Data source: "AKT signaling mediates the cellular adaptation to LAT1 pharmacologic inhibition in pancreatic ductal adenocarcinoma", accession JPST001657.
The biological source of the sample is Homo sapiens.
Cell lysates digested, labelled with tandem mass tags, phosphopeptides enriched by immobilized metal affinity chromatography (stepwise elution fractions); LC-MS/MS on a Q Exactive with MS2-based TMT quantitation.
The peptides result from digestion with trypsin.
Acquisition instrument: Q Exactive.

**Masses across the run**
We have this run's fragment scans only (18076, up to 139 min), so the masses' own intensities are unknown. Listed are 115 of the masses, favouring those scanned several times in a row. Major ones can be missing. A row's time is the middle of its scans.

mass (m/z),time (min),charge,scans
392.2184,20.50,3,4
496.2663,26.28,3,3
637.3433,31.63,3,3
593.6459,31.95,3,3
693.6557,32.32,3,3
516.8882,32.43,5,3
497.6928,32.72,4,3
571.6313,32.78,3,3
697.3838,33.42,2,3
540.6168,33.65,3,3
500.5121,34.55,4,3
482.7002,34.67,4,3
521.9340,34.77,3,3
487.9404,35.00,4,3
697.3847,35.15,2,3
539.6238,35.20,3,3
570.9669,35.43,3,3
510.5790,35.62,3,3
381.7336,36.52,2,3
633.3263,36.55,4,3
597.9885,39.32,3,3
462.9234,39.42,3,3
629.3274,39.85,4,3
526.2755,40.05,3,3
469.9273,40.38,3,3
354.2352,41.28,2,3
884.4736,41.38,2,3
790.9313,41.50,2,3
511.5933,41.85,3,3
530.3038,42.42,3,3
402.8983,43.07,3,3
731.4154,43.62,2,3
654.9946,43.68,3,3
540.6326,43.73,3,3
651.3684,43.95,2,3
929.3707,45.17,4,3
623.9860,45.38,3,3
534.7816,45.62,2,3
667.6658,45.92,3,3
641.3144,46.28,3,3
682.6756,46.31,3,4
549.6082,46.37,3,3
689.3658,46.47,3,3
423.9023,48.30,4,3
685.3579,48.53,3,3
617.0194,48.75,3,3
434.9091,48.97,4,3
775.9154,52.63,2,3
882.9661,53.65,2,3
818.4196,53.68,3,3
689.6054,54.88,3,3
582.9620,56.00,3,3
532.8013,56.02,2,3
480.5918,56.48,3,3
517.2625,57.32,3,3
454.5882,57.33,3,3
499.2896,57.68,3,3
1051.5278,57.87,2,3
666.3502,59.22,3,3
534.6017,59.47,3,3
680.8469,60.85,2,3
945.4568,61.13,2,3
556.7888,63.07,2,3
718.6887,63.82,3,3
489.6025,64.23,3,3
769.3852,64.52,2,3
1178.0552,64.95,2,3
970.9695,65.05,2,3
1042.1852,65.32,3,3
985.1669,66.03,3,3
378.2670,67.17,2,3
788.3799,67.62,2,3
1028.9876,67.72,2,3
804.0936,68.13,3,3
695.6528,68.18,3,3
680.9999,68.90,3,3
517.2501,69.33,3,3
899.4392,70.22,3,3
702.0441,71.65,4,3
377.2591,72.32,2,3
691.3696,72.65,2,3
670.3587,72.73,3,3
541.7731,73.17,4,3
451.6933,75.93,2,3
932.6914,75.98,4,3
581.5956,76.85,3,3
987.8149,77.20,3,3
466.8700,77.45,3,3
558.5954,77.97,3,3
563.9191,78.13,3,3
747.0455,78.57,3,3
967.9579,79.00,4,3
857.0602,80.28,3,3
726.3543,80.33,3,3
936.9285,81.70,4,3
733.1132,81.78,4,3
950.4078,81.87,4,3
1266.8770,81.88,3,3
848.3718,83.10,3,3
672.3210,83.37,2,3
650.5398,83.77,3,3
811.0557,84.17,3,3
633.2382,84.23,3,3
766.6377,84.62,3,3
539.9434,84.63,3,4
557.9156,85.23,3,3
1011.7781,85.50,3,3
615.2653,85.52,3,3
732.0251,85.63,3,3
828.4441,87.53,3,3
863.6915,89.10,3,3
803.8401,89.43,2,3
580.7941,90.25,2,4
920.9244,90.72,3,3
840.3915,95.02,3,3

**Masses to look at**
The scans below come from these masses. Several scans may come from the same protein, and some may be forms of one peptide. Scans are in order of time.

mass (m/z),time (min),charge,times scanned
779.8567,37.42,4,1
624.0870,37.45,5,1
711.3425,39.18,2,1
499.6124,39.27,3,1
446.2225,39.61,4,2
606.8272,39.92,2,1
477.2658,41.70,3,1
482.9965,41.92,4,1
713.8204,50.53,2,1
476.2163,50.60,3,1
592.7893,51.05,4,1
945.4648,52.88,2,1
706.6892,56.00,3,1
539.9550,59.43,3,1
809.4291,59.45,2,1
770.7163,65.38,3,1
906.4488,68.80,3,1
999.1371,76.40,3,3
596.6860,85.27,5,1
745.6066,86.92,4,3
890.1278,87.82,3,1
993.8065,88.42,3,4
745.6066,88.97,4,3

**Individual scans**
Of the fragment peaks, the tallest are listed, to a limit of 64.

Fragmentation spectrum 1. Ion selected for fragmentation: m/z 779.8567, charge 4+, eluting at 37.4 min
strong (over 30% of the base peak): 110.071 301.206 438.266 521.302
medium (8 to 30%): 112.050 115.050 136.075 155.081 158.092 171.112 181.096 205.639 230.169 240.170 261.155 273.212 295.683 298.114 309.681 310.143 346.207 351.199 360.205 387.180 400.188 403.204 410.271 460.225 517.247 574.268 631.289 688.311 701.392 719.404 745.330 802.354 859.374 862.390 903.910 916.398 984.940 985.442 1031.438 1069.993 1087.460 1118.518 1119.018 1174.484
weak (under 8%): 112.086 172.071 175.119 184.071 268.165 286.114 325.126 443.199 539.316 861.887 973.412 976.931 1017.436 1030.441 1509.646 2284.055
What each peak is:
- y1, 175.119
- y5, 403.204
- y6, 460.225
- y7, 517.247
- y8, 574.268
- y9, 631.289
- y10, 688.311
- y11, 745.330
- y12, 802.354
- y13, 859.374
- y14, 916.398
- y15, 973.412
- y16, 1030.441
- y17, 1087.460
- y18, 1174.484
- y21, 1509.646
- y23 2+, 861.887
- b1, 301.206
- b2, 438.266
- b3 2+, 310.143
- y1-NH3, 158.092
- y6-NH3, 443.199
- b3-H3PO4, 521.302
- b3-H3PO4 2+, 261.155
- b4-H3PO4 2+, 309.681
- b5-H3PO4, 719.404
- b5-H3PO4 2+, 360.205
- b5-H2O 2+, 400.188
- a1, 273.212
- a2, 410.271
- internal GG, 115.050
- internal PG, 155.081
- internal GI, 171.112
- internal GGG, 172.071
- internal PGI, 268.165
- imm H, 110.071
- imm R-NH3, 112.086
- imm Y, 136.075
- whole tag, 230.169
- y23 2+ iso1, 862.390
- y16 iso1, 1031.438
Likeliest peptide: [TMT6plex]-AHT[Phospho]PTPGIYM[Oxidation]GRPTHSGGGGGGGGGGGGGGGGR
Conf.: 0.75
Not ruled out: [TMT6plex]-AHTPT[Phospho]PGIYM[Oxidation]GRPTHSGGGGGGGGGGGGGGGGR (0.20)

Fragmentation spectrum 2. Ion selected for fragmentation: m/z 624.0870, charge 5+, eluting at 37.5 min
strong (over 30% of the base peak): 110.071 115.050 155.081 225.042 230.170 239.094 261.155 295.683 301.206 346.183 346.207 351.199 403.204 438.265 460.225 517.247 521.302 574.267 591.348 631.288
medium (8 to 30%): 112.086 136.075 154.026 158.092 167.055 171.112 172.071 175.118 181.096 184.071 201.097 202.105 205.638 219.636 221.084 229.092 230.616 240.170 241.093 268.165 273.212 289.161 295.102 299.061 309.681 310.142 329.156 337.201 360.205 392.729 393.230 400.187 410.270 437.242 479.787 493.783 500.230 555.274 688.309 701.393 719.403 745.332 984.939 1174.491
What each peak is:
- y1, 175.118
- y3, 289.161
- y4, 346.183
- y5, 403.204
- y5 2+, 202.105
- y6, 460.225
- y6 2+, 230.616
- y7, 517.247
- y8, 574.267
- y9, 631.288
- y10, 688.309
- y11, 745.332
- y18, 1174.491
- b1, 301.206
- b2, 438.265
- b2 2+, 219.636
- b3 2+, 310.142
- y1-NH3, 158.092
- y4-NH3, 329.156
- b3-H3PO4, 521.302
- b3-H3PO4 2+, 261.155
- b4-H3PO4 2+, 309.681
- b5-H3PO4, 719.403
- b5-H3PO4 2+, 360.205
- b5-H2O 2+, 400.187
- b7-H3PO4 2+, 437.242
- b8-H3PO4 2+, 493.783
- a1, 273.212
- a2, 410.270
- internal GG, 115.050
- internal PG, 155.081
- internal GI, 171.112
- internal GGG, 172.071
- internal GGGG, 229.092
- internal PGI, 268.165
- imm H, 110.071
- imm R-NH3, 112.086
- imm Y, 136.075
- whole tag, 230.170
Likeliest peptide: [TMT6plex]-AHT[Phospho]PTPGIYM[Oxidation]GRPTHSGGGGGGGGGGGGGGGGR
Conf.: 0.99

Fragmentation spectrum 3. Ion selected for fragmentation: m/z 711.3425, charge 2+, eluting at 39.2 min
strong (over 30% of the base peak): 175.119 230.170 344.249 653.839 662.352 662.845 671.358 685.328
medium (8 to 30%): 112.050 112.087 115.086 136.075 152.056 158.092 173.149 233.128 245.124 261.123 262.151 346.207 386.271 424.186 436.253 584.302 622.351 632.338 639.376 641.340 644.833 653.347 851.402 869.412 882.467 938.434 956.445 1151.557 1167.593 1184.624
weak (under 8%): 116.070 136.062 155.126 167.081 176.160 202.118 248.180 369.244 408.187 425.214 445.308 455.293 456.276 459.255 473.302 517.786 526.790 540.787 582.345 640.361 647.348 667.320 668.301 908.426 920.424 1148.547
What each peak is:
- y1, 175.119
- y2, 262.151
- y3, 425.214
- y5, 685.328
- b1, 386.271
- b2, 473.302
- y1-NH3, 158.092
- y2-NH3, 245.124
- y3-NH3, 408.187
- y5-H2O, 667.320
- y5-NH3, 668.301
- y7-H3PO4, 851.402
- y8-H3PO4, 938.434
- b2-H2O, 455.293
- b2-NH3, 456.276
- b4-H3PO4, 639.376
- a2, 445.308
- precursor-H3PO4 2+, 662.352
- internal PYY, 424.186
- imm R-NH3, 112.087
- imm Y, 136.075
- whole tag, 230.170
Likeliest peptide: [TMT6plex]-RSPS[Phospho]PYYSR
Conf.: 0.95

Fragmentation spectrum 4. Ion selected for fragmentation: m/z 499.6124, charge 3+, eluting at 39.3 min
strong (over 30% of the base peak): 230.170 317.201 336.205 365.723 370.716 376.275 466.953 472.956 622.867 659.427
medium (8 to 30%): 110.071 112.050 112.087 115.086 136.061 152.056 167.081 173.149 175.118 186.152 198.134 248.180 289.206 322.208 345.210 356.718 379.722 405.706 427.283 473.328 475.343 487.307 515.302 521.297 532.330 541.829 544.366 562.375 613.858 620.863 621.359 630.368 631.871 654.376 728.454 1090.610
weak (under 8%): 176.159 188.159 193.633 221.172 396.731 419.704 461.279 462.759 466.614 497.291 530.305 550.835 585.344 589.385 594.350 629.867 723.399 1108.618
What each peak is:
- y1, 376.275
- y2, 475.343
- y3, 562.375
- y4, 659.427
- b1, 317.201
- b3, 515.302
- b4 2+, 336.205
- b5 2+, 419.704
- y3-H2O, 544.366
- y5-H3PO4, 728.454
- y8-H3PO4 2+, 541.829
- b3-H2O, 497.291
- b4-NH3, 654.376
- b5-H3PO4 2+, 370.716
- b7-H3PO4 2+, 462.759
- a1, 289.206
- a3, 487.307
- precursor-H3PO4 3+, 466.953
- imm R-NH3, 112.087
- whole tag, 230.170
Likeliest peptide: [TMT6plex]-SPTRS[Phospho]PSVK[TMT6plex]
Conf.: 0.99

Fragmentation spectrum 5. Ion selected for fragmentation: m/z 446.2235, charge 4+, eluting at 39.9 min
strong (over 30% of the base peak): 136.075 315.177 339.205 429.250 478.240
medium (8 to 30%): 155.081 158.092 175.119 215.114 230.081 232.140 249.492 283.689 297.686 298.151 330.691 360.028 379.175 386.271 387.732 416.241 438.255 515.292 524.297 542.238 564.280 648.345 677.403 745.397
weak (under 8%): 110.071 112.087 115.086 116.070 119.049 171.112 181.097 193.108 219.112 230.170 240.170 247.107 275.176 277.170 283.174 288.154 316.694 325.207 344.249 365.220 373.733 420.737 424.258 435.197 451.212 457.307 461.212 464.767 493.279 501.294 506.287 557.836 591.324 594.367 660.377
What each peak is:
- y1, 175.119
- y2, 232.140
- y3, 379.175
- y4, 542.238
- b1, 386.271
- b2, 457.307
- b3, 594.367
- b3 2+, 297.686
- b8 2+, 564.280
- y1-NH3, 158.092
- y2-NH3, 215.114
- y3-CH4SO, 315.177
- y5-CH4SO, 591.324
- y6-CH4SO, 648.345
- y7-CH4SO, 745.397
- b4-H3PO4, 677.403
- b4-H3PO4 2+, 339.205
- b5-H3PO4 2+, 387.732
- b6-H3PO4 2+, 438.255
- b6-H2O 2+, 478.240
- b8-H3PO4 2+, 515.292
- internal PG, 155.081
- internal GI, 171.112
- imm H, 110.071
- imm R-NH3, 112.087
- imm Y, 136.075
- whole tag, 230.170
Likeliest peptide: [TMT6plex]-RAHT[Phospho]PTPGIYM[Oxidation]GR
Conf.: 0.99

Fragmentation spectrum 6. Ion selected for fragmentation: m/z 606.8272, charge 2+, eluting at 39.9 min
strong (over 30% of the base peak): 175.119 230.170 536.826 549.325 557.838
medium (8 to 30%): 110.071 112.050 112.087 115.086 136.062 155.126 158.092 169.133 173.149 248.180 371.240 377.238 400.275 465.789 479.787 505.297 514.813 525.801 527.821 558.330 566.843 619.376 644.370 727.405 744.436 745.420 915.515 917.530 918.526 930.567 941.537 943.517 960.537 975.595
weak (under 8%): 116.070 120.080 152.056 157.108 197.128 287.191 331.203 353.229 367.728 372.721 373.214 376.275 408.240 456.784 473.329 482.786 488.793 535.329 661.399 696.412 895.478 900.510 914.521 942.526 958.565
What each peak is:
- y1, 175.119
- y3, 371.240
- b1, 377.238
- b2, 505.297
- b3, 661.399
- y1-H2O, 157.108
- y1-NH3, 158.092
- y3-H2O, 353.229
- b3-NH3, 644.370
- b4-H3PO4, 744.436
- b4-H3PO4 2+, 372.721
- precursor-H3PO4 2+, 557.838
- imm R-NH3, 112.087
- imm F, 120.080
- whole tag, 230.170
Likeliest peptide: [TMT6plex]-FQRT[Phospho]PVR
Conf.: 0.95

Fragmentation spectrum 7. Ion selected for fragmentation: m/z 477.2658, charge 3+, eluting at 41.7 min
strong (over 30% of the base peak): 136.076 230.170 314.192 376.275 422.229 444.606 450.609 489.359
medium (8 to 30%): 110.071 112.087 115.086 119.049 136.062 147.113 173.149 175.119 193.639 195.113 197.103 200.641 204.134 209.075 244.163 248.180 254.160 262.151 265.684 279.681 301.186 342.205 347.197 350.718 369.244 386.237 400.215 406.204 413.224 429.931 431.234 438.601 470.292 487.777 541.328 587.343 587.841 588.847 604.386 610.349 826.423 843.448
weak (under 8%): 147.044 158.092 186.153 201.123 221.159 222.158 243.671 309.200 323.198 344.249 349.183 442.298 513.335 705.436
What each peak is:
- y1, 376.275
- y2, 489.359
- y3, 604.386
- y4, 705.436
- b1 2+, 193.639
- b2 2+, 244.163
- b3 2+, 279.681
- b2-NH3, 470.292
- b3-NH3, 541.328
- b4-H3PO4 2+, 314.192
- b6-H3PO4, 843.448
- b6-H3PO4 2+, 422.229
- precursor-H3PO4 3+, 444.606
- imm R-NH3, 112.087
- whole tag, 230.170
Likeliest peptide: [TMT6plex]-RTAS[Phospho]TDLK[TMT6plex]
Conf.: 0.95

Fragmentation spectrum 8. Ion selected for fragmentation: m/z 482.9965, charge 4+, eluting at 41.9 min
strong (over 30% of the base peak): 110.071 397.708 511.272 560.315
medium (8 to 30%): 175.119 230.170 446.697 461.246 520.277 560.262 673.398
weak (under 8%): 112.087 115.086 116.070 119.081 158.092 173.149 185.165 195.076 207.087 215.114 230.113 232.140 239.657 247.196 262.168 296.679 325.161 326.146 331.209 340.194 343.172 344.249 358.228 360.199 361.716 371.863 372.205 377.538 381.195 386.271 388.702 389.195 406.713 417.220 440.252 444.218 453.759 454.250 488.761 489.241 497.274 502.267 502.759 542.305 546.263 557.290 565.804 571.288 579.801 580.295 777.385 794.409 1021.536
What each peak is:
- y1, 175.119
- y2, 232.140
- y3, 360.199
- y4, 461.246
- y5, 560.315
- y6, 673.398
- b1, 386.271
- b2 2+, 262.168
- b5 2+, 446.697
- b7 2+, 560.262
- y1-NH3, 158.092
- y2-NH3, 215.114
- y3-NH3, 343.172
- y4-NH3, 444.218
- y5-H2O, 542.305
- b3-H3PO4 2+, 296.679
- b4-H3PO4 2+, 340.194
- b5-H3PO4, 794.409
- b5-H3PO4 2+, 397.708
- b6-H3PO4 2+, 454.250
- b7-H3PO4, 1021.536
- b7-H3PO4 2+, 511.272
- b8-H3PO4 2+, 579.801
- internal TQ, 230.113
- imm H, 110.071
- imm R-NH3, 112.087
- whole tag, 230.170
Likeliest peptide: [TMT6plex]-RHS[Phospho]SDINHLVTQGR
Conf.: 0.90
Not ruled out: [TMT6plex]-RHSS[Phospho]DINHLVTQGR (0.10)

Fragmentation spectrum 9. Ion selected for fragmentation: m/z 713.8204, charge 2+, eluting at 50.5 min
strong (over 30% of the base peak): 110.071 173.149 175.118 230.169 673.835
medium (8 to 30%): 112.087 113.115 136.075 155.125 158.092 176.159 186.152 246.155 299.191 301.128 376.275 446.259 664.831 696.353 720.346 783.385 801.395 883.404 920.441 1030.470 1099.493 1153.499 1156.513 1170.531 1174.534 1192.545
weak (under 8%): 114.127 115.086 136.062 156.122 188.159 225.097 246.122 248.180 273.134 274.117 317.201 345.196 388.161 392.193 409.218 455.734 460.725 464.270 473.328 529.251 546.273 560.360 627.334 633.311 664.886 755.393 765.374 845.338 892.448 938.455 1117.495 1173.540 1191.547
What each peak is:
- y1, 175.118
- y2, 246.155
- y3, 409.218
- y4, 546.273
- y5, 633.311
- y6, 720.346
- y7, 883.404
- y8, 1030.470
- y1-NH3, 158.092
- y3-NH3, 392.193
- y4-NH3, 529.251
- b2-H3PO4, 446.259
- b4-H3PO4, 696.353
- b5-H3PO4, 783.385
- b6-H3PO4, 920.441
- b6-H3PO4 2+, 460.725
- precursor-H3PO4 2+, 664.831
- internal SHY, 388.161
- imm H, 110.071
- imm R-NH3, 112.087
- imm Y, 136.075
- whole tag, 230.169
Likeliest peptide: [TMT6plex]-S[Phospho]FYSSHYAR
Conf.: 0.60
Not ruled out: [TMT6plex]-SFYS[Phospho]SHYAR (0.35)

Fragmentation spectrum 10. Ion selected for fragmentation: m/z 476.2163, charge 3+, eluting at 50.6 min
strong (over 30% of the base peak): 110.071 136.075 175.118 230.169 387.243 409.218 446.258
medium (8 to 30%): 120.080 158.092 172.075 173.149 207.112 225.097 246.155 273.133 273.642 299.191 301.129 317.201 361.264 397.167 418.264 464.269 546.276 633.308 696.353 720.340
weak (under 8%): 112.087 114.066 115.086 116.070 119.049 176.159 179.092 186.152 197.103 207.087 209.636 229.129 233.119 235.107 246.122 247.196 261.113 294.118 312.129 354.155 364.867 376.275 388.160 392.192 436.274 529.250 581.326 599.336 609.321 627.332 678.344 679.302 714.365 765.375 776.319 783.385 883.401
What each peak is:
- y1, 175.118
- y2, 246.155
- y3, 409.218
- y4, 546.276
- y4 2+, 273.642
- y5, 633.308
- y6, 720.340
- y7, 883.401
- b1, 397.167
- y1-NH3, 158.092
- y2-NH3, 229.129
- y3-NH3, 392.192
- y4-NH3, 529.250
- b2-H3PO4, 446.258
- b3-H3PO4, 609.321
- b4-H3PO4, 696.353
- b4-H2O, 776.319
- b5-H3PO4, 783.385
- a3, 679.302
- internal SH-CO, 197.103
- internal SH-H2O, 207.087
- internal YA-CO, 207.112
- internal SH, 225.097
- internal YA, 235.107
- internal HY-CO, 273.133
- internal SSH-H2O, 294.118
- internal HY, 301.129
- internal SSH, 312.129
- internal SHY, 388.160
- imm H, 110.071
- imm R-NH3, 112.087
- imm F, 120.080
- imm Y, 136.075
- whole tag, 230.169
Likeliest peptide: [TMT6plex]-S[Phospho]FYSSHYAR
Conf.: 0.98

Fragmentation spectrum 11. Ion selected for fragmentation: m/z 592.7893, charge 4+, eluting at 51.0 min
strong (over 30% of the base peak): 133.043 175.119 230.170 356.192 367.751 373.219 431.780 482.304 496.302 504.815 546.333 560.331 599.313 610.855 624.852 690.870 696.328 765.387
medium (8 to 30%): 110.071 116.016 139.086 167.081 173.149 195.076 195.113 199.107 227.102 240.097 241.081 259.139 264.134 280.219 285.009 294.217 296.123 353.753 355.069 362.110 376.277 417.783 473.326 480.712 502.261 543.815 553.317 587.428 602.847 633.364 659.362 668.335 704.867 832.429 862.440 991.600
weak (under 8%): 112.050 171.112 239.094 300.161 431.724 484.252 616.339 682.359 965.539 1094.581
What each peak is:
- y1, 175.119
- y3, 373.219
- y4, 502.261
- y5, 599.313
- y5 2+, 300.161
- y8 2+, 480.712
- b1, 587.428
- b1 2+, 294.217
- b2 2+, 367.751
- b3 2+, 431.780
- b4, 991.600
- b4 2+, 496.302
- b5 2+, 560.331
- b6 2+, 624.852
- b7 2+, 704.867
- y2-NH3, 259.139
- y3-NH3, 356.192
- y4-H2O, 484.252
- y6-H3PO4, 668.335
- y7-H3PO4, 765.387
- y8-H3PO4, 862.440
- y8-H3PO4 2+, 431.724
- b6-NH3 2+, 616.339
- internal PT-CO, 171.112
- internal PP, 195.113
- internal PT, 199.107
- internal PE, 227.102
- internal PPS[Phospho], 362.110
- imm C(cam), 133.043
- whole tag, 230.170
Likeliest peptide: [TMT6plex]-K[TMT6plex]FQEQEC[Carbamidomethyl]PPS[Phospho]PEPTR
Conf.: 0.99

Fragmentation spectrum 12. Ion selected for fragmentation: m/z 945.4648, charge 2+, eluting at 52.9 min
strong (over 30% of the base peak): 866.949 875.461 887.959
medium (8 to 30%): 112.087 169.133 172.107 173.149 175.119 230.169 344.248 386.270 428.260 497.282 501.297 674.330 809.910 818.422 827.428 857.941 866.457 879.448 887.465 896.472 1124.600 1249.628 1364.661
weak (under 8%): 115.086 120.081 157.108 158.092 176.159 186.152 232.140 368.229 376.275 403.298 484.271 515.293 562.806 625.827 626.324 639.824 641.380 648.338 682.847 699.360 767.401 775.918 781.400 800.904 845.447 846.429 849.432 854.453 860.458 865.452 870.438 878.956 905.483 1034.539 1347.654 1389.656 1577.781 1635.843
What each peak is:
- y1, 175.119
- y2, 232.140
- y4, 428.260
- b1, 386.270
- b2, 501.297
- b8 2+, 648.338
- y1-H2O, 157.108
- y1-NH3, 158.092
- y5-H3PO4, 497.282
- y6-H3PO4, 626.324
- b2-NH3, 484.271
- b4-NH3, 699.360
- b5-H2O, 845.447
- b5-NH3, 846.429
- b8-NH3 2+, 639.824
- b9-H3PO4 2+, 682.847
- precursor-H3PO4 2+, 896.472
- imm R-NH3, 112.087
- imm F, 120.081
- whole tag, 230.169
Likeliest peptide: [TMT6plex]-RDNTFFRES[Phospho]PVGR
Conf.: 0.99

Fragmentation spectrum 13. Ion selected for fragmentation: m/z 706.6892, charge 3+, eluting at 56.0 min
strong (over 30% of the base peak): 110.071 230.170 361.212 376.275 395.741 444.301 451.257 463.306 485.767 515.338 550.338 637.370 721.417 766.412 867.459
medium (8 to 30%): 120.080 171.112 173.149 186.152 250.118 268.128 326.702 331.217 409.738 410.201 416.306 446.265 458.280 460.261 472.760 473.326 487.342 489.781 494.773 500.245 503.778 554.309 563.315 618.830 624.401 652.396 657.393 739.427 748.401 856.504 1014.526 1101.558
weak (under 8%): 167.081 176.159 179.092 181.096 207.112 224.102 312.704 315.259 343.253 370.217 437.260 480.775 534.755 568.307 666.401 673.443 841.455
What each peak is:
- y1, 376.275
- y2, 463.306
- y3, 550.338
- y4, 637.370
- y5, 766.412
- y6, 867.459
- y7, 1014.526
- y8, 1101.558
- b1, 331.217
- b2, 444.301
- b3, 515.338
- b4, 652.396
- b4 2+, 326.702
- b5 2+, 410.201
- y5-H2O, 748.401
- b5-H3PO4, 721.417
- b5-H3PO4 2+, 361.212
- b6-H3PO4 2+, 409.738
- b7-H3PO4 2+, 460.261
- b7-H2O 2+, 500.245
- b8-H3PO4 2+, 503.778
- a2, 416.306
- a3, 487.342
- a4, 624.401
- imm H, 110.071
- imm F, 120.080
- whole tag, 230.170
Likeliest peptide: [TMT6plex]-TIAHS[Phospho]PTSFTESSSK[TMT6plex]
Conf.: 0.99

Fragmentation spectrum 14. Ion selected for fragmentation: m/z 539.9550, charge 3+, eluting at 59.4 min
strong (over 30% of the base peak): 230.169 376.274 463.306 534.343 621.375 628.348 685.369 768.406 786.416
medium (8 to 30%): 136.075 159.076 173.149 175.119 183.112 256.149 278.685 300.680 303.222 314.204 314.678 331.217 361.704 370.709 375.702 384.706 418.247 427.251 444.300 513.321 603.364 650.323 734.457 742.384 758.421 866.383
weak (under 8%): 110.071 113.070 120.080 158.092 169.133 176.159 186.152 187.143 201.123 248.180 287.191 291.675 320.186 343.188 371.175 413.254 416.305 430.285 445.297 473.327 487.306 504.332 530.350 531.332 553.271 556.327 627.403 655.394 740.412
What each peak is:
- y1, 376.274
- y2, 463.306
- y3, 534.343
- y4, 621.375
- y5, 734.457
- b1, 331.217
- b2, 444.300
- y2-H2O, 445.297
- y4-H2O, 603.364
- b3-H3PO4, 513.321
- b4-H3PO4, 628.348
- b5-H3PO4, 685.369
- b6-H3PO4, 786.416
- b6-H2O, 866.383
- a1, 303.222
- a2, 416.305
- internal GT, 159.076
- internal IS-H2O, 183.112
- internal IS, 201.123
- whole tag, 230.169
Likeliest peptide: [TMT6plex]-TIS[Phospho]DGTISASK[TMT6plex]
Conf.: 0.99

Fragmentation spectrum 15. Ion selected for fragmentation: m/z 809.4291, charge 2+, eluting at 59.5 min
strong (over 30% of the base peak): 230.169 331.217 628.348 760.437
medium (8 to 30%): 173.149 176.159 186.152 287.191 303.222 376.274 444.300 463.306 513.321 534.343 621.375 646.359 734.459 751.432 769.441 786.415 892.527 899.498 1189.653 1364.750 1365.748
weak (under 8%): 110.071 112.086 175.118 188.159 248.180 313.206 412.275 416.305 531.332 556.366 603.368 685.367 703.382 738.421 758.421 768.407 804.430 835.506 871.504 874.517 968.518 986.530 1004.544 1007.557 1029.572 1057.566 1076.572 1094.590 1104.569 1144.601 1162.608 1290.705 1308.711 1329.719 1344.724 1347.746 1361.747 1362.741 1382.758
Same neutral mass as scan 14, in a different charge state and at about the same time. Recurring here: that scan's b1, b2, y1, y2, y3, y4 and y5.
What each peak is:
- y1, 376.274
- y2, 463.306
- y3, 534.343
- y4, 621.375
- y5, 734.459
- y6, 835.506
- y7, 892.527
- y8, 1007.557
- b1, 331.217
- b2, 444.300
- y4-H2O, 603.368
- y7-H2O, 874.517
- y9-H3PO4, 1076.572
- y10-H3PO4, 1189.653
- b3-H3PO4, 513.321
- b4-H3PO4, 628.348
- b5-H3PO4, 685.367
- b6-H3PO4, 786.415
- b7-H3PO4, 899.498
- b8-H3PO4, 986.530
- b9-H3PO4, 1057.566
- b10-H3PO4, 1144.601
- a1, 303.222
- a2, 416.305
- precursor-H3PO4 2+, 760.437
- whole tag, 230.169
Likeliest peptide: [TMT6plex]-TIS[Phospho]DGTISASK[TMT6plex]
Conf.: 0.85
Not ruled out: [TMT6plex]-TISDGT[Phospho]ISASK[TMT6plex] (0.10)

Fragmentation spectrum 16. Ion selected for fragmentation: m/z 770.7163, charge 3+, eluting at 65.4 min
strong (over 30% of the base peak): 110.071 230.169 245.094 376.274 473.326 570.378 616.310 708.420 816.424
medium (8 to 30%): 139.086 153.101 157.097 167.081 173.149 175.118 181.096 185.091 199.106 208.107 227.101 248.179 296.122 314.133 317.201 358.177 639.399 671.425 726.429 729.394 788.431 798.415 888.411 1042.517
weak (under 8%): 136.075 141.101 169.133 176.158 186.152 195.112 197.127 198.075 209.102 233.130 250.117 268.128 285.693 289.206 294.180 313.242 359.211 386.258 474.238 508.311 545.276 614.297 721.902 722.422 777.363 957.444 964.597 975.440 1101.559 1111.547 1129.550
What each peak is:
- y1, 376.274
- y2, 473.326
- y3, 570.378
- y3 2+, 285.693
- b1, 317.201
- b4, 616.310
- b5, 729.394
- b6, 816.424
- b8, 1042.517
- b9, 1129.550
- y4-H3PO4, 639.399
- y5-H3PO4, 726.429
- b6-H2O, 798.415
- b9-H2O, 1111.547
- a1, 289.206
- a2, 386.258
- a6, 788.431
- a9, 1101.559
- internal PS-CO, 157.097
- internal PS-H2O, 167.081
- internal PS, 185.091
- internal PP, 195.112
- internal PE-CO, 199.106
- internal PE, 227.101
- internal PM[Oxidation], 245.094
- internal SPE-H2O, 296.122
- internal SPE, 314.133
- internal PM[Oxidation]L, 358.177
- whole tag, 230.169
Likeliest peptide: [TMT6plex]-SPSDLSPESPM[Oxidation]LSS[Phospho]PPK[TMT6plex]
Conf.: 0.95

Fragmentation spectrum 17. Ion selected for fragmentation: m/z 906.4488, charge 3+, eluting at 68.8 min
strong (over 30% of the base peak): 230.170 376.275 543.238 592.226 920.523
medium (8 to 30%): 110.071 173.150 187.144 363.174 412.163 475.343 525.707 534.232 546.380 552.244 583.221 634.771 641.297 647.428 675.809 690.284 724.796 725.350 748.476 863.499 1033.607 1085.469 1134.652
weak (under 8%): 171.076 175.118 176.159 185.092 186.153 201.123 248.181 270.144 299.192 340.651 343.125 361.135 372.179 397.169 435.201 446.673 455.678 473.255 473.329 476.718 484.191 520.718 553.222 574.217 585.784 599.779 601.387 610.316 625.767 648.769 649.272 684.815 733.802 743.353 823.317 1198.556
What each peak is:
- y1, 376.275
- y2, 475.343
- y3, 546.380
- y4, 647.428
- y5, 748.476
- y6, 863.499
- y7, 920.523
- y8, 1033.607
- y9, 1134.652
- b1, 397.169
- b5, 823.317
- b5 2+, 412.163
- b6 2+, 455.678
- b7 2+, 484.191
- b9 2+, 592.226
- b10 2+, 648.769
- b3-H3PO4, 473.255
- b3-H2O, 553.222
- b4-H3PO4, 610.316
- b4-H2O, 690.284
- b5-H3PO4 2+, 363.174
- b6-H2O 2+, 446.673
- b7-H3PO4 2+, 435.201
- b8-H2O 2+, 525.707
- b9-H3PO4, 1085.469
- b9-H2O 2+, 583.221
- b10-H3PO4, 1198.556
- b10-H3PO4 2+, 599.779
- b12-H2O 2+, 733.802
- b13-H3PO4 2+, 743.353
- a3, 543.238
- internal VT, 201.123
- internal DSGT, 361.135
- imm H, 110.071
- whole tag, 230.170
- b10 2+ iso1, 649.272
Likeliest peptide: [TMT6plex]-S[Phospho]SSHDSGTDITSVTLGDTTAVK[TMT6plex]
Conf.: 0.95

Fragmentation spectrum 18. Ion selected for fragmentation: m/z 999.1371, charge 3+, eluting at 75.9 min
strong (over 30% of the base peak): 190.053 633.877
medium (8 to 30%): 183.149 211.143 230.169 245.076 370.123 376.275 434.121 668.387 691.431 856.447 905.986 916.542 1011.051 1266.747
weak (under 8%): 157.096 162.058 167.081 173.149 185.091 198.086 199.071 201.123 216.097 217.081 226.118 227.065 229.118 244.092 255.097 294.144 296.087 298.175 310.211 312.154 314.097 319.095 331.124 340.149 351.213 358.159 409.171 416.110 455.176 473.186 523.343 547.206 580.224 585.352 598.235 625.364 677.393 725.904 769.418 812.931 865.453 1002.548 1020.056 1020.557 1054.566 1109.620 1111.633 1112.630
What each peak is:
- y1, 376.275
- y2, 523.343
- y4, 691.431
- y6, 916.542
- y8 2+, 585.352
- y9, 1266.747
- y9 2+, 633.877
- b1, 190.053
- b2, 319.095
- b3, 434.121
- b4, 547.206
- y9-NH3 2+, 625.364
- y10-H3PO4 2+, 668.387
- y11-H3PO4 2+, 725.904
- y12-H3PO4 2+, 769.418
- y13-H3PO4 2+, 812.931
- y14-H3PO4 2+, 856.447
- y15-H3PO4 2+, 905.986
- y17-H3PO4 2+, 1011.051
- y18-H3PO4 2+, 1054.566
- b2-CH4SO, 255.097
- b3-CH4SO, 370.123
- b3-H2O, 416.110
- b5-CH4SO, 598.235
- a1, 162.058
- internal SP-CO, 157.096
- internal SP-H2O, 167.081
- internal PL-CO, 183.149
- internal SP, 185.091
- internal QS-H2O, 198.086
- internal DL-CO, 201.123
- internal PL, 211.143
- internal QS, 216.097
- internal ED-CO, 217.081
- internal PQ, 226.118
- internal ED-H2O, 227.065
- internal DL, 229.118
- internal DQ, 244.092
- internal ED, 245.076
- internal SPL, 298.175
- internal PLV, 310.211
- internal DQS, 331.124
- internal EDL-H2O, 340.149
- internal PPR, 351.213
- internal EDL, 358.159
- internal EDLD, 473.186
- whole tag, 230.169
Likeliest peptide: [Acetyl]-M[Oxidation]EDLDQSPLVSSSDS[Phospho]PPRPQPAFK[TMT6plex]
Conf.: 0.90
Not ruled out: [Acetyl]-M[Oxidation]EDLDQSPLVSSS[Phospho]DSPPRPQPAFK[TMT6plex] (0.05)

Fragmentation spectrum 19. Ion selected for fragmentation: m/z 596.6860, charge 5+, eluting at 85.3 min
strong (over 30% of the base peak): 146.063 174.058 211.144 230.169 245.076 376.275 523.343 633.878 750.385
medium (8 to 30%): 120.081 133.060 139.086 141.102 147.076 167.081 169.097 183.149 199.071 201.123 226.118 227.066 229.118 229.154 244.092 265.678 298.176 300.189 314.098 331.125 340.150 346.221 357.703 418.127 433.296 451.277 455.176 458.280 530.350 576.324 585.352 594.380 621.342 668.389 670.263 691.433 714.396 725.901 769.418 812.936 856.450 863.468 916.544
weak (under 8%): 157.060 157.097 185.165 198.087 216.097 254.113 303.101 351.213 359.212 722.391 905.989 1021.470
Against scan 18, the neutral mass is about 16.00 Da lighter. Recurring here: that scan's y1, y2, y4, y6, y8 2+ and y9 2+. Shifted by that mass: scan 18's b1 to 174.058, b2 to 303.101, b3 to 418.127.
What each peak is:
- y1, 376.275
- y2, 523.343
- y3, 594.380
- y4, 691.433
- y4 2+, 346.221
- y6, 916.544
- y8 2+, 585.352
- y9 2+, 633.878
- b1, 174.058
- b2, 303.101
- b3, 418.127
- y10-H3PO4 2+, 668.389
- y11-H3PO4 2+, 725.901
- y12-H3PO4 2+, 769.418
- y13-H3PO4 2+, 812.936
- y14-H3PO4 2+, 856.450
- y15-H3PO4 2+, 905.989
- a1, 146.063
- internal PA-CO, 141.102
- internal PA, 169.097
- internal PL-CO, 183.149
- internal QS-H2O, 198.087
- internal DL-CO, 201.123
- internal PL, 211.144
- internal QS, 216.097
- internal PQ, 226.118
- internal ED-H2O, 227.066
- internal DL, 229.118
- internal DQ, 244.092
- internal ED, 245.076
- internal SPL, 298.176
- internal LVS, 300.189
- internal DQS, 331.125
- internal PPR, 351.213
- internal PPRPQ, 576.324
- imm F, 120.081
- whole tag, 230.169
Likeliest peptide: [Acetyl]-MEDLDQSPLVSSSDS[Phospho]PPRPQPAFK[TMT6plex]
Conf.: 0.99

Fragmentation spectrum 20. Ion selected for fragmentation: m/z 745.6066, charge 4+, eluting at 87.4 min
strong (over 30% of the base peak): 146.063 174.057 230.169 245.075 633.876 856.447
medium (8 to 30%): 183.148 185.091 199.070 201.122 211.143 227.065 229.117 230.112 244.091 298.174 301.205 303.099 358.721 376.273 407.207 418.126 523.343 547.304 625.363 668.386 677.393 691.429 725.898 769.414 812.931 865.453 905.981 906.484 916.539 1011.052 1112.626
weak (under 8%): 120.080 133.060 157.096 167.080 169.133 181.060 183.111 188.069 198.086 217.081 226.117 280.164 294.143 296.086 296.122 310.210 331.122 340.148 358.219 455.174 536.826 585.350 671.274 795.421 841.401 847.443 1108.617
The same neutral mass as scan 19, in a different charge state, but 2 min later. Recurring here: that scan's b2, b3, y1, y2, y4, y6, y8 2+ and y9 2+.
What each peak is:
- y1, 376.273
- y2, 523.343
- y4, 691.429
- y6, 916.539
- y7 2+, 536.826
- y7 3+, 358.219
- y8 2+, 585.350
- y9 2+, 633.876
- b1, 174.057
- b2, 303.099
- b3, 418.126
- y9-NH3 2+, 625.363
- y10-H3PO4 2+, 668.386
- y11-H3PO4 2+, 725.898
- y12-H3PO4 2+, 769.414
- y13-H3PO4 2+, 812.931
- y14-H3PO4 2+, 856.447
- y15-H3PO4 2+, 905.981
- y17-H3PO4 2+, 1011.052
- a1, 146.063
- internal SP-CO, 157.096
- internal SP-H2O, 167.080
- internal PL-CO, 183.148
- internal SP, 185.091
- internal DL-CO, 201.122
- internal PL, 211.143
- internal ED-CO, 217.081
- internal PQ, 226.117
- internal ED-H2O, 227.065
- internal DL, 229.117
- internal DQ, 244.091
- internal ED, 245.075
- internal SPL-H2O, 280.164
- internal SPL, 298.174
- internal PLV, 310.210
- internal DQS, 331.122
- imm F, 120.080
- whole tag, 230.169
- y15-H3PO4 2+ iso1, 906.484
Likeliest peptide: [Acetyl]-MEDLDQSPLVSSSDS[Phospho]PPRPQPAFK[TMT6plex]
Conf.: 0.95

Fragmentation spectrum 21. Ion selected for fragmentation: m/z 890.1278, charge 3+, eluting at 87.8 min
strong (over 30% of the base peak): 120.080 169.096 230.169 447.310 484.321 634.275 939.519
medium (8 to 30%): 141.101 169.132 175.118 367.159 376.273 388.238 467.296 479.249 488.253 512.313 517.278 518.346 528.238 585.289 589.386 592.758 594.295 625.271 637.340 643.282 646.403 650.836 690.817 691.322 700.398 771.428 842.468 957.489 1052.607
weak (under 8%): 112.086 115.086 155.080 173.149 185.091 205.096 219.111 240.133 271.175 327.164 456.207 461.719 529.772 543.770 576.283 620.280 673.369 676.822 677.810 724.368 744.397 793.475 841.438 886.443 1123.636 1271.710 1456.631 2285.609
What each peak is:
- y1, 175.118
- y4, 484.321
- y6, 700.398
- y7, 771.428
- y8, 842.468
- y9, 939.519
- y10, 1052.607
- y11, 1123.636
- b8 2+, 528.238
- b9 2+, 592.758
- b10 2+, 643.282
- y2-NH3, 271.175
- y4-NH3, 467.296
- b3-H2O, 512.313
- b7-H2O 2+, 461.719
- b8-H3PO4, 957.489
- b8-H3PO4 2+, 479.249
- b9-H3PO4 2+, 543.770
- b10-H3PO4 2+, 594.295
- b10-H2O 2+, 634.275
- b11-H3PO4 2+, 650.836
- b11-H2O 2+, 690.817
- b12-H3PO4 2+, 724.368
- internal PA-CO, 141.101
- internal PA, 169.096
- internal FA, 219.111
- internal PAA, 240.133
- internal PAAS, 327.164
- internal PAASE, 456.207
- imm R-NH3, 112.086
- imm F, 120.080
- whole tag, 230.169
- b11-H2O 2+ iso1, 691.322
Likeliest peptide: [TMT6plex]-RGSSGS[Phospho]VDETLFALPAASEPVIR
Conf.: 0.40
Not ruled out: [TMT6plex]-RGS[Phospho]SGSVDETLFALPAASEPVIR (0.30); [TMT6plex]-RGSS[Phospho]GSVDETLFALPAASEPVIR (0.20)

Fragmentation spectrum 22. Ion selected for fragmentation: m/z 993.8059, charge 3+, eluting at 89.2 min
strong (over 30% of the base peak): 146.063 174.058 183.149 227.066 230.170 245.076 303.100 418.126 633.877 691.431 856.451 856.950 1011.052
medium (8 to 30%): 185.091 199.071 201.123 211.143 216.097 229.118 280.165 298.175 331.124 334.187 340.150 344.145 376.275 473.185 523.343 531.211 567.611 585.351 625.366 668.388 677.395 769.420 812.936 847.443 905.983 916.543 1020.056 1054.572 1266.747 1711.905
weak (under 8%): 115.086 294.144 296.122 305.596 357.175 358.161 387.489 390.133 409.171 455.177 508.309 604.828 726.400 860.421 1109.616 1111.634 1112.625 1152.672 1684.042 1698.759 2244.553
The same neutral mass as scan 20, at another charge, but 2 min later. The peaks in common include that scan's b2, b3, y1, y2, y4, y6, y8 2+ and y9 2+.
What each peak is:
- y1, 376.275
- y2, 523.343
- y4, 691.431
- y6, 916.543
- y8 2+, 585.351
- y9, 1266.747
- y9 2+, 633.877
- b1, 174.058
- b2, 303.100
- b3, 418.126
- b4, 531.211
- y8-NH3, 1152.672
- y9-NH3 2+, 625.366
- y10-H3PO4 2+, 668.388
- y12-H3PO4 2+, 769.420
- y13-H3PO4 2+, 812.936
- y14-H3PO4, 1711.905
- y14-H3PO4 2+, 856.451
- y15-H3PO4 2+, 905.983
- y17-H3PO4 2+, 1011.052
- y18-H3PO4 2+, 1054.572
- a1, 146.063
- a3, 390.133
- internal PL-CO, 183.149
- internal SP, 185.091
- internal DL-CO, 201.123
- internal PL, 211.143
- internal QS, 216.097
- internal ED-H2O, 227.066
- internal DL, 229.118
- internal ED, 245.076
- internal SPL-H2O, 280.165
- internal SPL, 298.175
- internal DQS, 331.124
- internal EDL-H2O, 340.150
- internal DLD, 344.145
- internal LDQ, 357.175
- internal EDL, 358.161
- internal EDLD, 473.185
- whole tag, 230.170
- y14-H3PO4 2+ iso1, 856.950
Likeliest peptide: [Acetyl]-MEDLDQSPLVSSSDS[Phospho]PPRPQPAFK[TMT6plex]
Conf.: 0.55
Not ruled out: [Acetyl]-MEDLDQSPLVSSS[Phospho]DSPPRPQPAFK[TMT6plex] (0.40)

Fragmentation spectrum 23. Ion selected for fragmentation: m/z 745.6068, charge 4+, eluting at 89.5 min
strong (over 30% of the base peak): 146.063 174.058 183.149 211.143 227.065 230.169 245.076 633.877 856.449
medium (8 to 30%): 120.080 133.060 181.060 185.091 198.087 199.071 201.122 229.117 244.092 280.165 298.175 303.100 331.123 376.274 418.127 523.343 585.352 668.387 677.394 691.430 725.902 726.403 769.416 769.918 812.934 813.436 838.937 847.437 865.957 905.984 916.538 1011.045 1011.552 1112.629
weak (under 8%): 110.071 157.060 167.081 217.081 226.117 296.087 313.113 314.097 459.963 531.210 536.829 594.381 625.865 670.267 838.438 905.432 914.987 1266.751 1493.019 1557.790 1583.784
The same precursor as scan 20, but 2 min later. Recurring here: that scan's b3, y1, y2, y4, y6, y7 2+, y8 2+ and y9 2+.
What each peak is:
- y1, 376.274
- y2, 523.343
- y3, 594.381
- y4, 691.430
- y6, 916.538
- y7 2+, 536.829
- y8 2+, 585.352
- y9, 1266.751
- y9 2+, 633.877
- y14 2+, 905.432
- b1, 174.058
- b2, 303.100
- b3, 418.127
- b4, 531.210
- y10-H3PO4 2+, 668.387
- y11-H3PO4 2+, 725.902
- y12-H3PO4 2+, 769.416
- y13-H3PO4 2+, 812.934
- y14-H3PO4 2+, 856.449
- y15-H3PO4 2+, 905.984
- y17-H3PO4 2+, 1011.045
- a1, 146.063
- internal SP-H2O, 167.081
- internal PL-CO, 183.149
- internal SP, 185.091
- internal DL-CO, 201.122
- internal PL, 211.143
- internal ED-CO, 217.081
- internal PQ, 226.117
- internal ED-H2O, 227.065
- internal DL, 229.117
- internal DQ, 244.092
- internal ED, 245.076
- internal SPL-H2O, 280.165
- internal SPL, 298.175
- internal DQS-H2O, 313.113
- internal DQS, 331.123
- imm F, 120.080
- whole tag, 230.169
- y11-H3PO4 2+ iso1, 726.403
- y12-H3PO4 2+ iso1, 769.918
- y13-H3PO4 2+ iso1, 813.436
- y17-H3PO4 2+ iso1, 1011.552
Likeliest peptide: [Acetyl]-MEDLDQSPLVSSSDS[Phospho]PPRPQPAFK[TMT6plex]
Conf.: 0.98

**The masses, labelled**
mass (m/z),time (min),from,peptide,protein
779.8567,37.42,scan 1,[TMT6plex]-AHT[Phospho]PTPGIYM[Oxidation]GRPTHSGGGGGGGGGGGGGGGGR (site uncertain),TRA2A
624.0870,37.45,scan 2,[TMT6plex]-AHT[Phospho]PTPGIYM[Oxidation]GRPTHSGGGGGGGGGGGGGGGGR,TRA2A
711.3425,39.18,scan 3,[TMT6plex]-RSPS[Phospho]PYYSR,TRA2A (or a close relative)
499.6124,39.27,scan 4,[TMT6plex]-SPTRS[Phospho]PSVK[TMT6plex],KMT2A
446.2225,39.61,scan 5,[TMT6plex]-RAHT[Phospho]PTPGIYM[Oxidation]GR,TRA2A
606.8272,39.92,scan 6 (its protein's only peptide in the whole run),[TMT6plex]-FQRT[Phospho]PVR,ARHGAP11A (rests on one peptide)
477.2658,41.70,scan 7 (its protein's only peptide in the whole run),[TMT6plex]-RTAS[Phospho]TDLK[TMT6plex],RAB11FIP1 (rests on one peptide)
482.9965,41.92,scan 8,[TMT6plex]-RHS[Phospho]SDINHLVTQGR (site uncertain),FNBP1L
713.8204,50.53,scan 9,[TMT6plex]-S[Phospho]FYSSHYAR (site uncertain),PPHLN1
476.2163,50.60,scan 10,[TMT6plex]-S[Phospho]FYSSHYAR,PPHLN1
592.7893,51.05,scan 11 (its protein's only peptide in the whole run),[TMT6plex]-K[TMT6plex]FQEQEC[Carbamidomethyl]PPS[Phospho]PEPTR,RRAS2 (rests on one peptide)
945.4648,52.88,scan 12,[TMT6plex]-RDNTFFRES[Phospho]PVGR,PPHLN1
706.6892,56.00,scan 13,[TMT6plex]-TIAHS[Phospho]PTSFTESSSK[TMT6plex],KMT2A
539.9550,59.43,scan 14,[TMT6plex]-TIS[Phospho]DGTISASK[TMT6plex],FNBP1L
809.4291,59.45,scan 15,[TMT6plex]-TIS[Phospho]DGTISASK[TMT6plex] (site uncertain),FNBP1L
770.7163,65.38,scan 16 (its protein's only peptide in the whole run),[TMT6plex]-SPSDLSPESPM[Oxidation]LSS[Phospho]PPK[TMT6plex],STMN3 (rests on one peptide)
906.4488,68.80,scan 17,[TMT6plex]-S[Phospho]SSHDSGTDITSVTLGDTTAVK[TMT6plex],KMT2A
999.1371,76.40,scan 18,[Acetyl]-M[Oxidation]EDLDQSPLVSSSDS[Phospho]PPRPQPAFK[TMT6plex] (site uncertain),RTN4
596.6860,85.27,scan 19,[Acetyl]-MEDLDQSPLVSSSDS[Phospho]PPRPQPAFK[TMT6plex],RTN4
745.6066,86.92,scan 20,[Acetyl]-MEDLDQSPLVSSSDS[Phospho]PPRPQPAFK[TMT6plex],RTN4
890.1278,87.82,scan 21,[TMT6plex]-RGSSGS[Phospho]VDETLFALPAASEPVIR (site uncertain),RTN4
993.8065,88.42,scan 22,[Acetyl]-MEDLDQSPLVSSSDS[Phospho]PPRPQPAFK[TMT6plex] (site uncertain),RTN4
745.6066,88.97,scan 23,[Acetyl]-MEDLDQSPLVSSSDS[Phospho]PPRPQPAFK[TMT6plex],RTN4

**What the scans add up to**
- Scans 1, 2, 3 and 5: 3 peptides of Transformer-2 protein homolog alpha (TRA2A, Q13595). These scans cover residues 199-232 and 259-267 of its 282 residues. 1 of the peptides could also come from a close relative.
- Scans 4, 13 and 17: 3 peptides of Histone-lysine N-methyltransferase 2A (KMT2A, Q03164). These scans cover residues 161-169, 936-957 and 2094-2108 of its 3969 residues.
- Scans 8, 14 and 15: 2 peptides of Formin-binding protein 1-like (FNBP1L, Q5T0N5). These scans cover residues 293-303 and 486-499 of its 605 residues.
- Scans 9, 10 and 12: 2 peptides of Periphilin-1 (PPHLN1, Q8NEY8). These scans cover residues 110-118 and 125-137 of its 458 residues.
- Scans 18, 19, 20, 21, 22 and 23: 2 peptides of Reticulon-4 (RTN4, Q9NQC3). These scans cover residues 1-24 and 179-201 of its 1192 residues.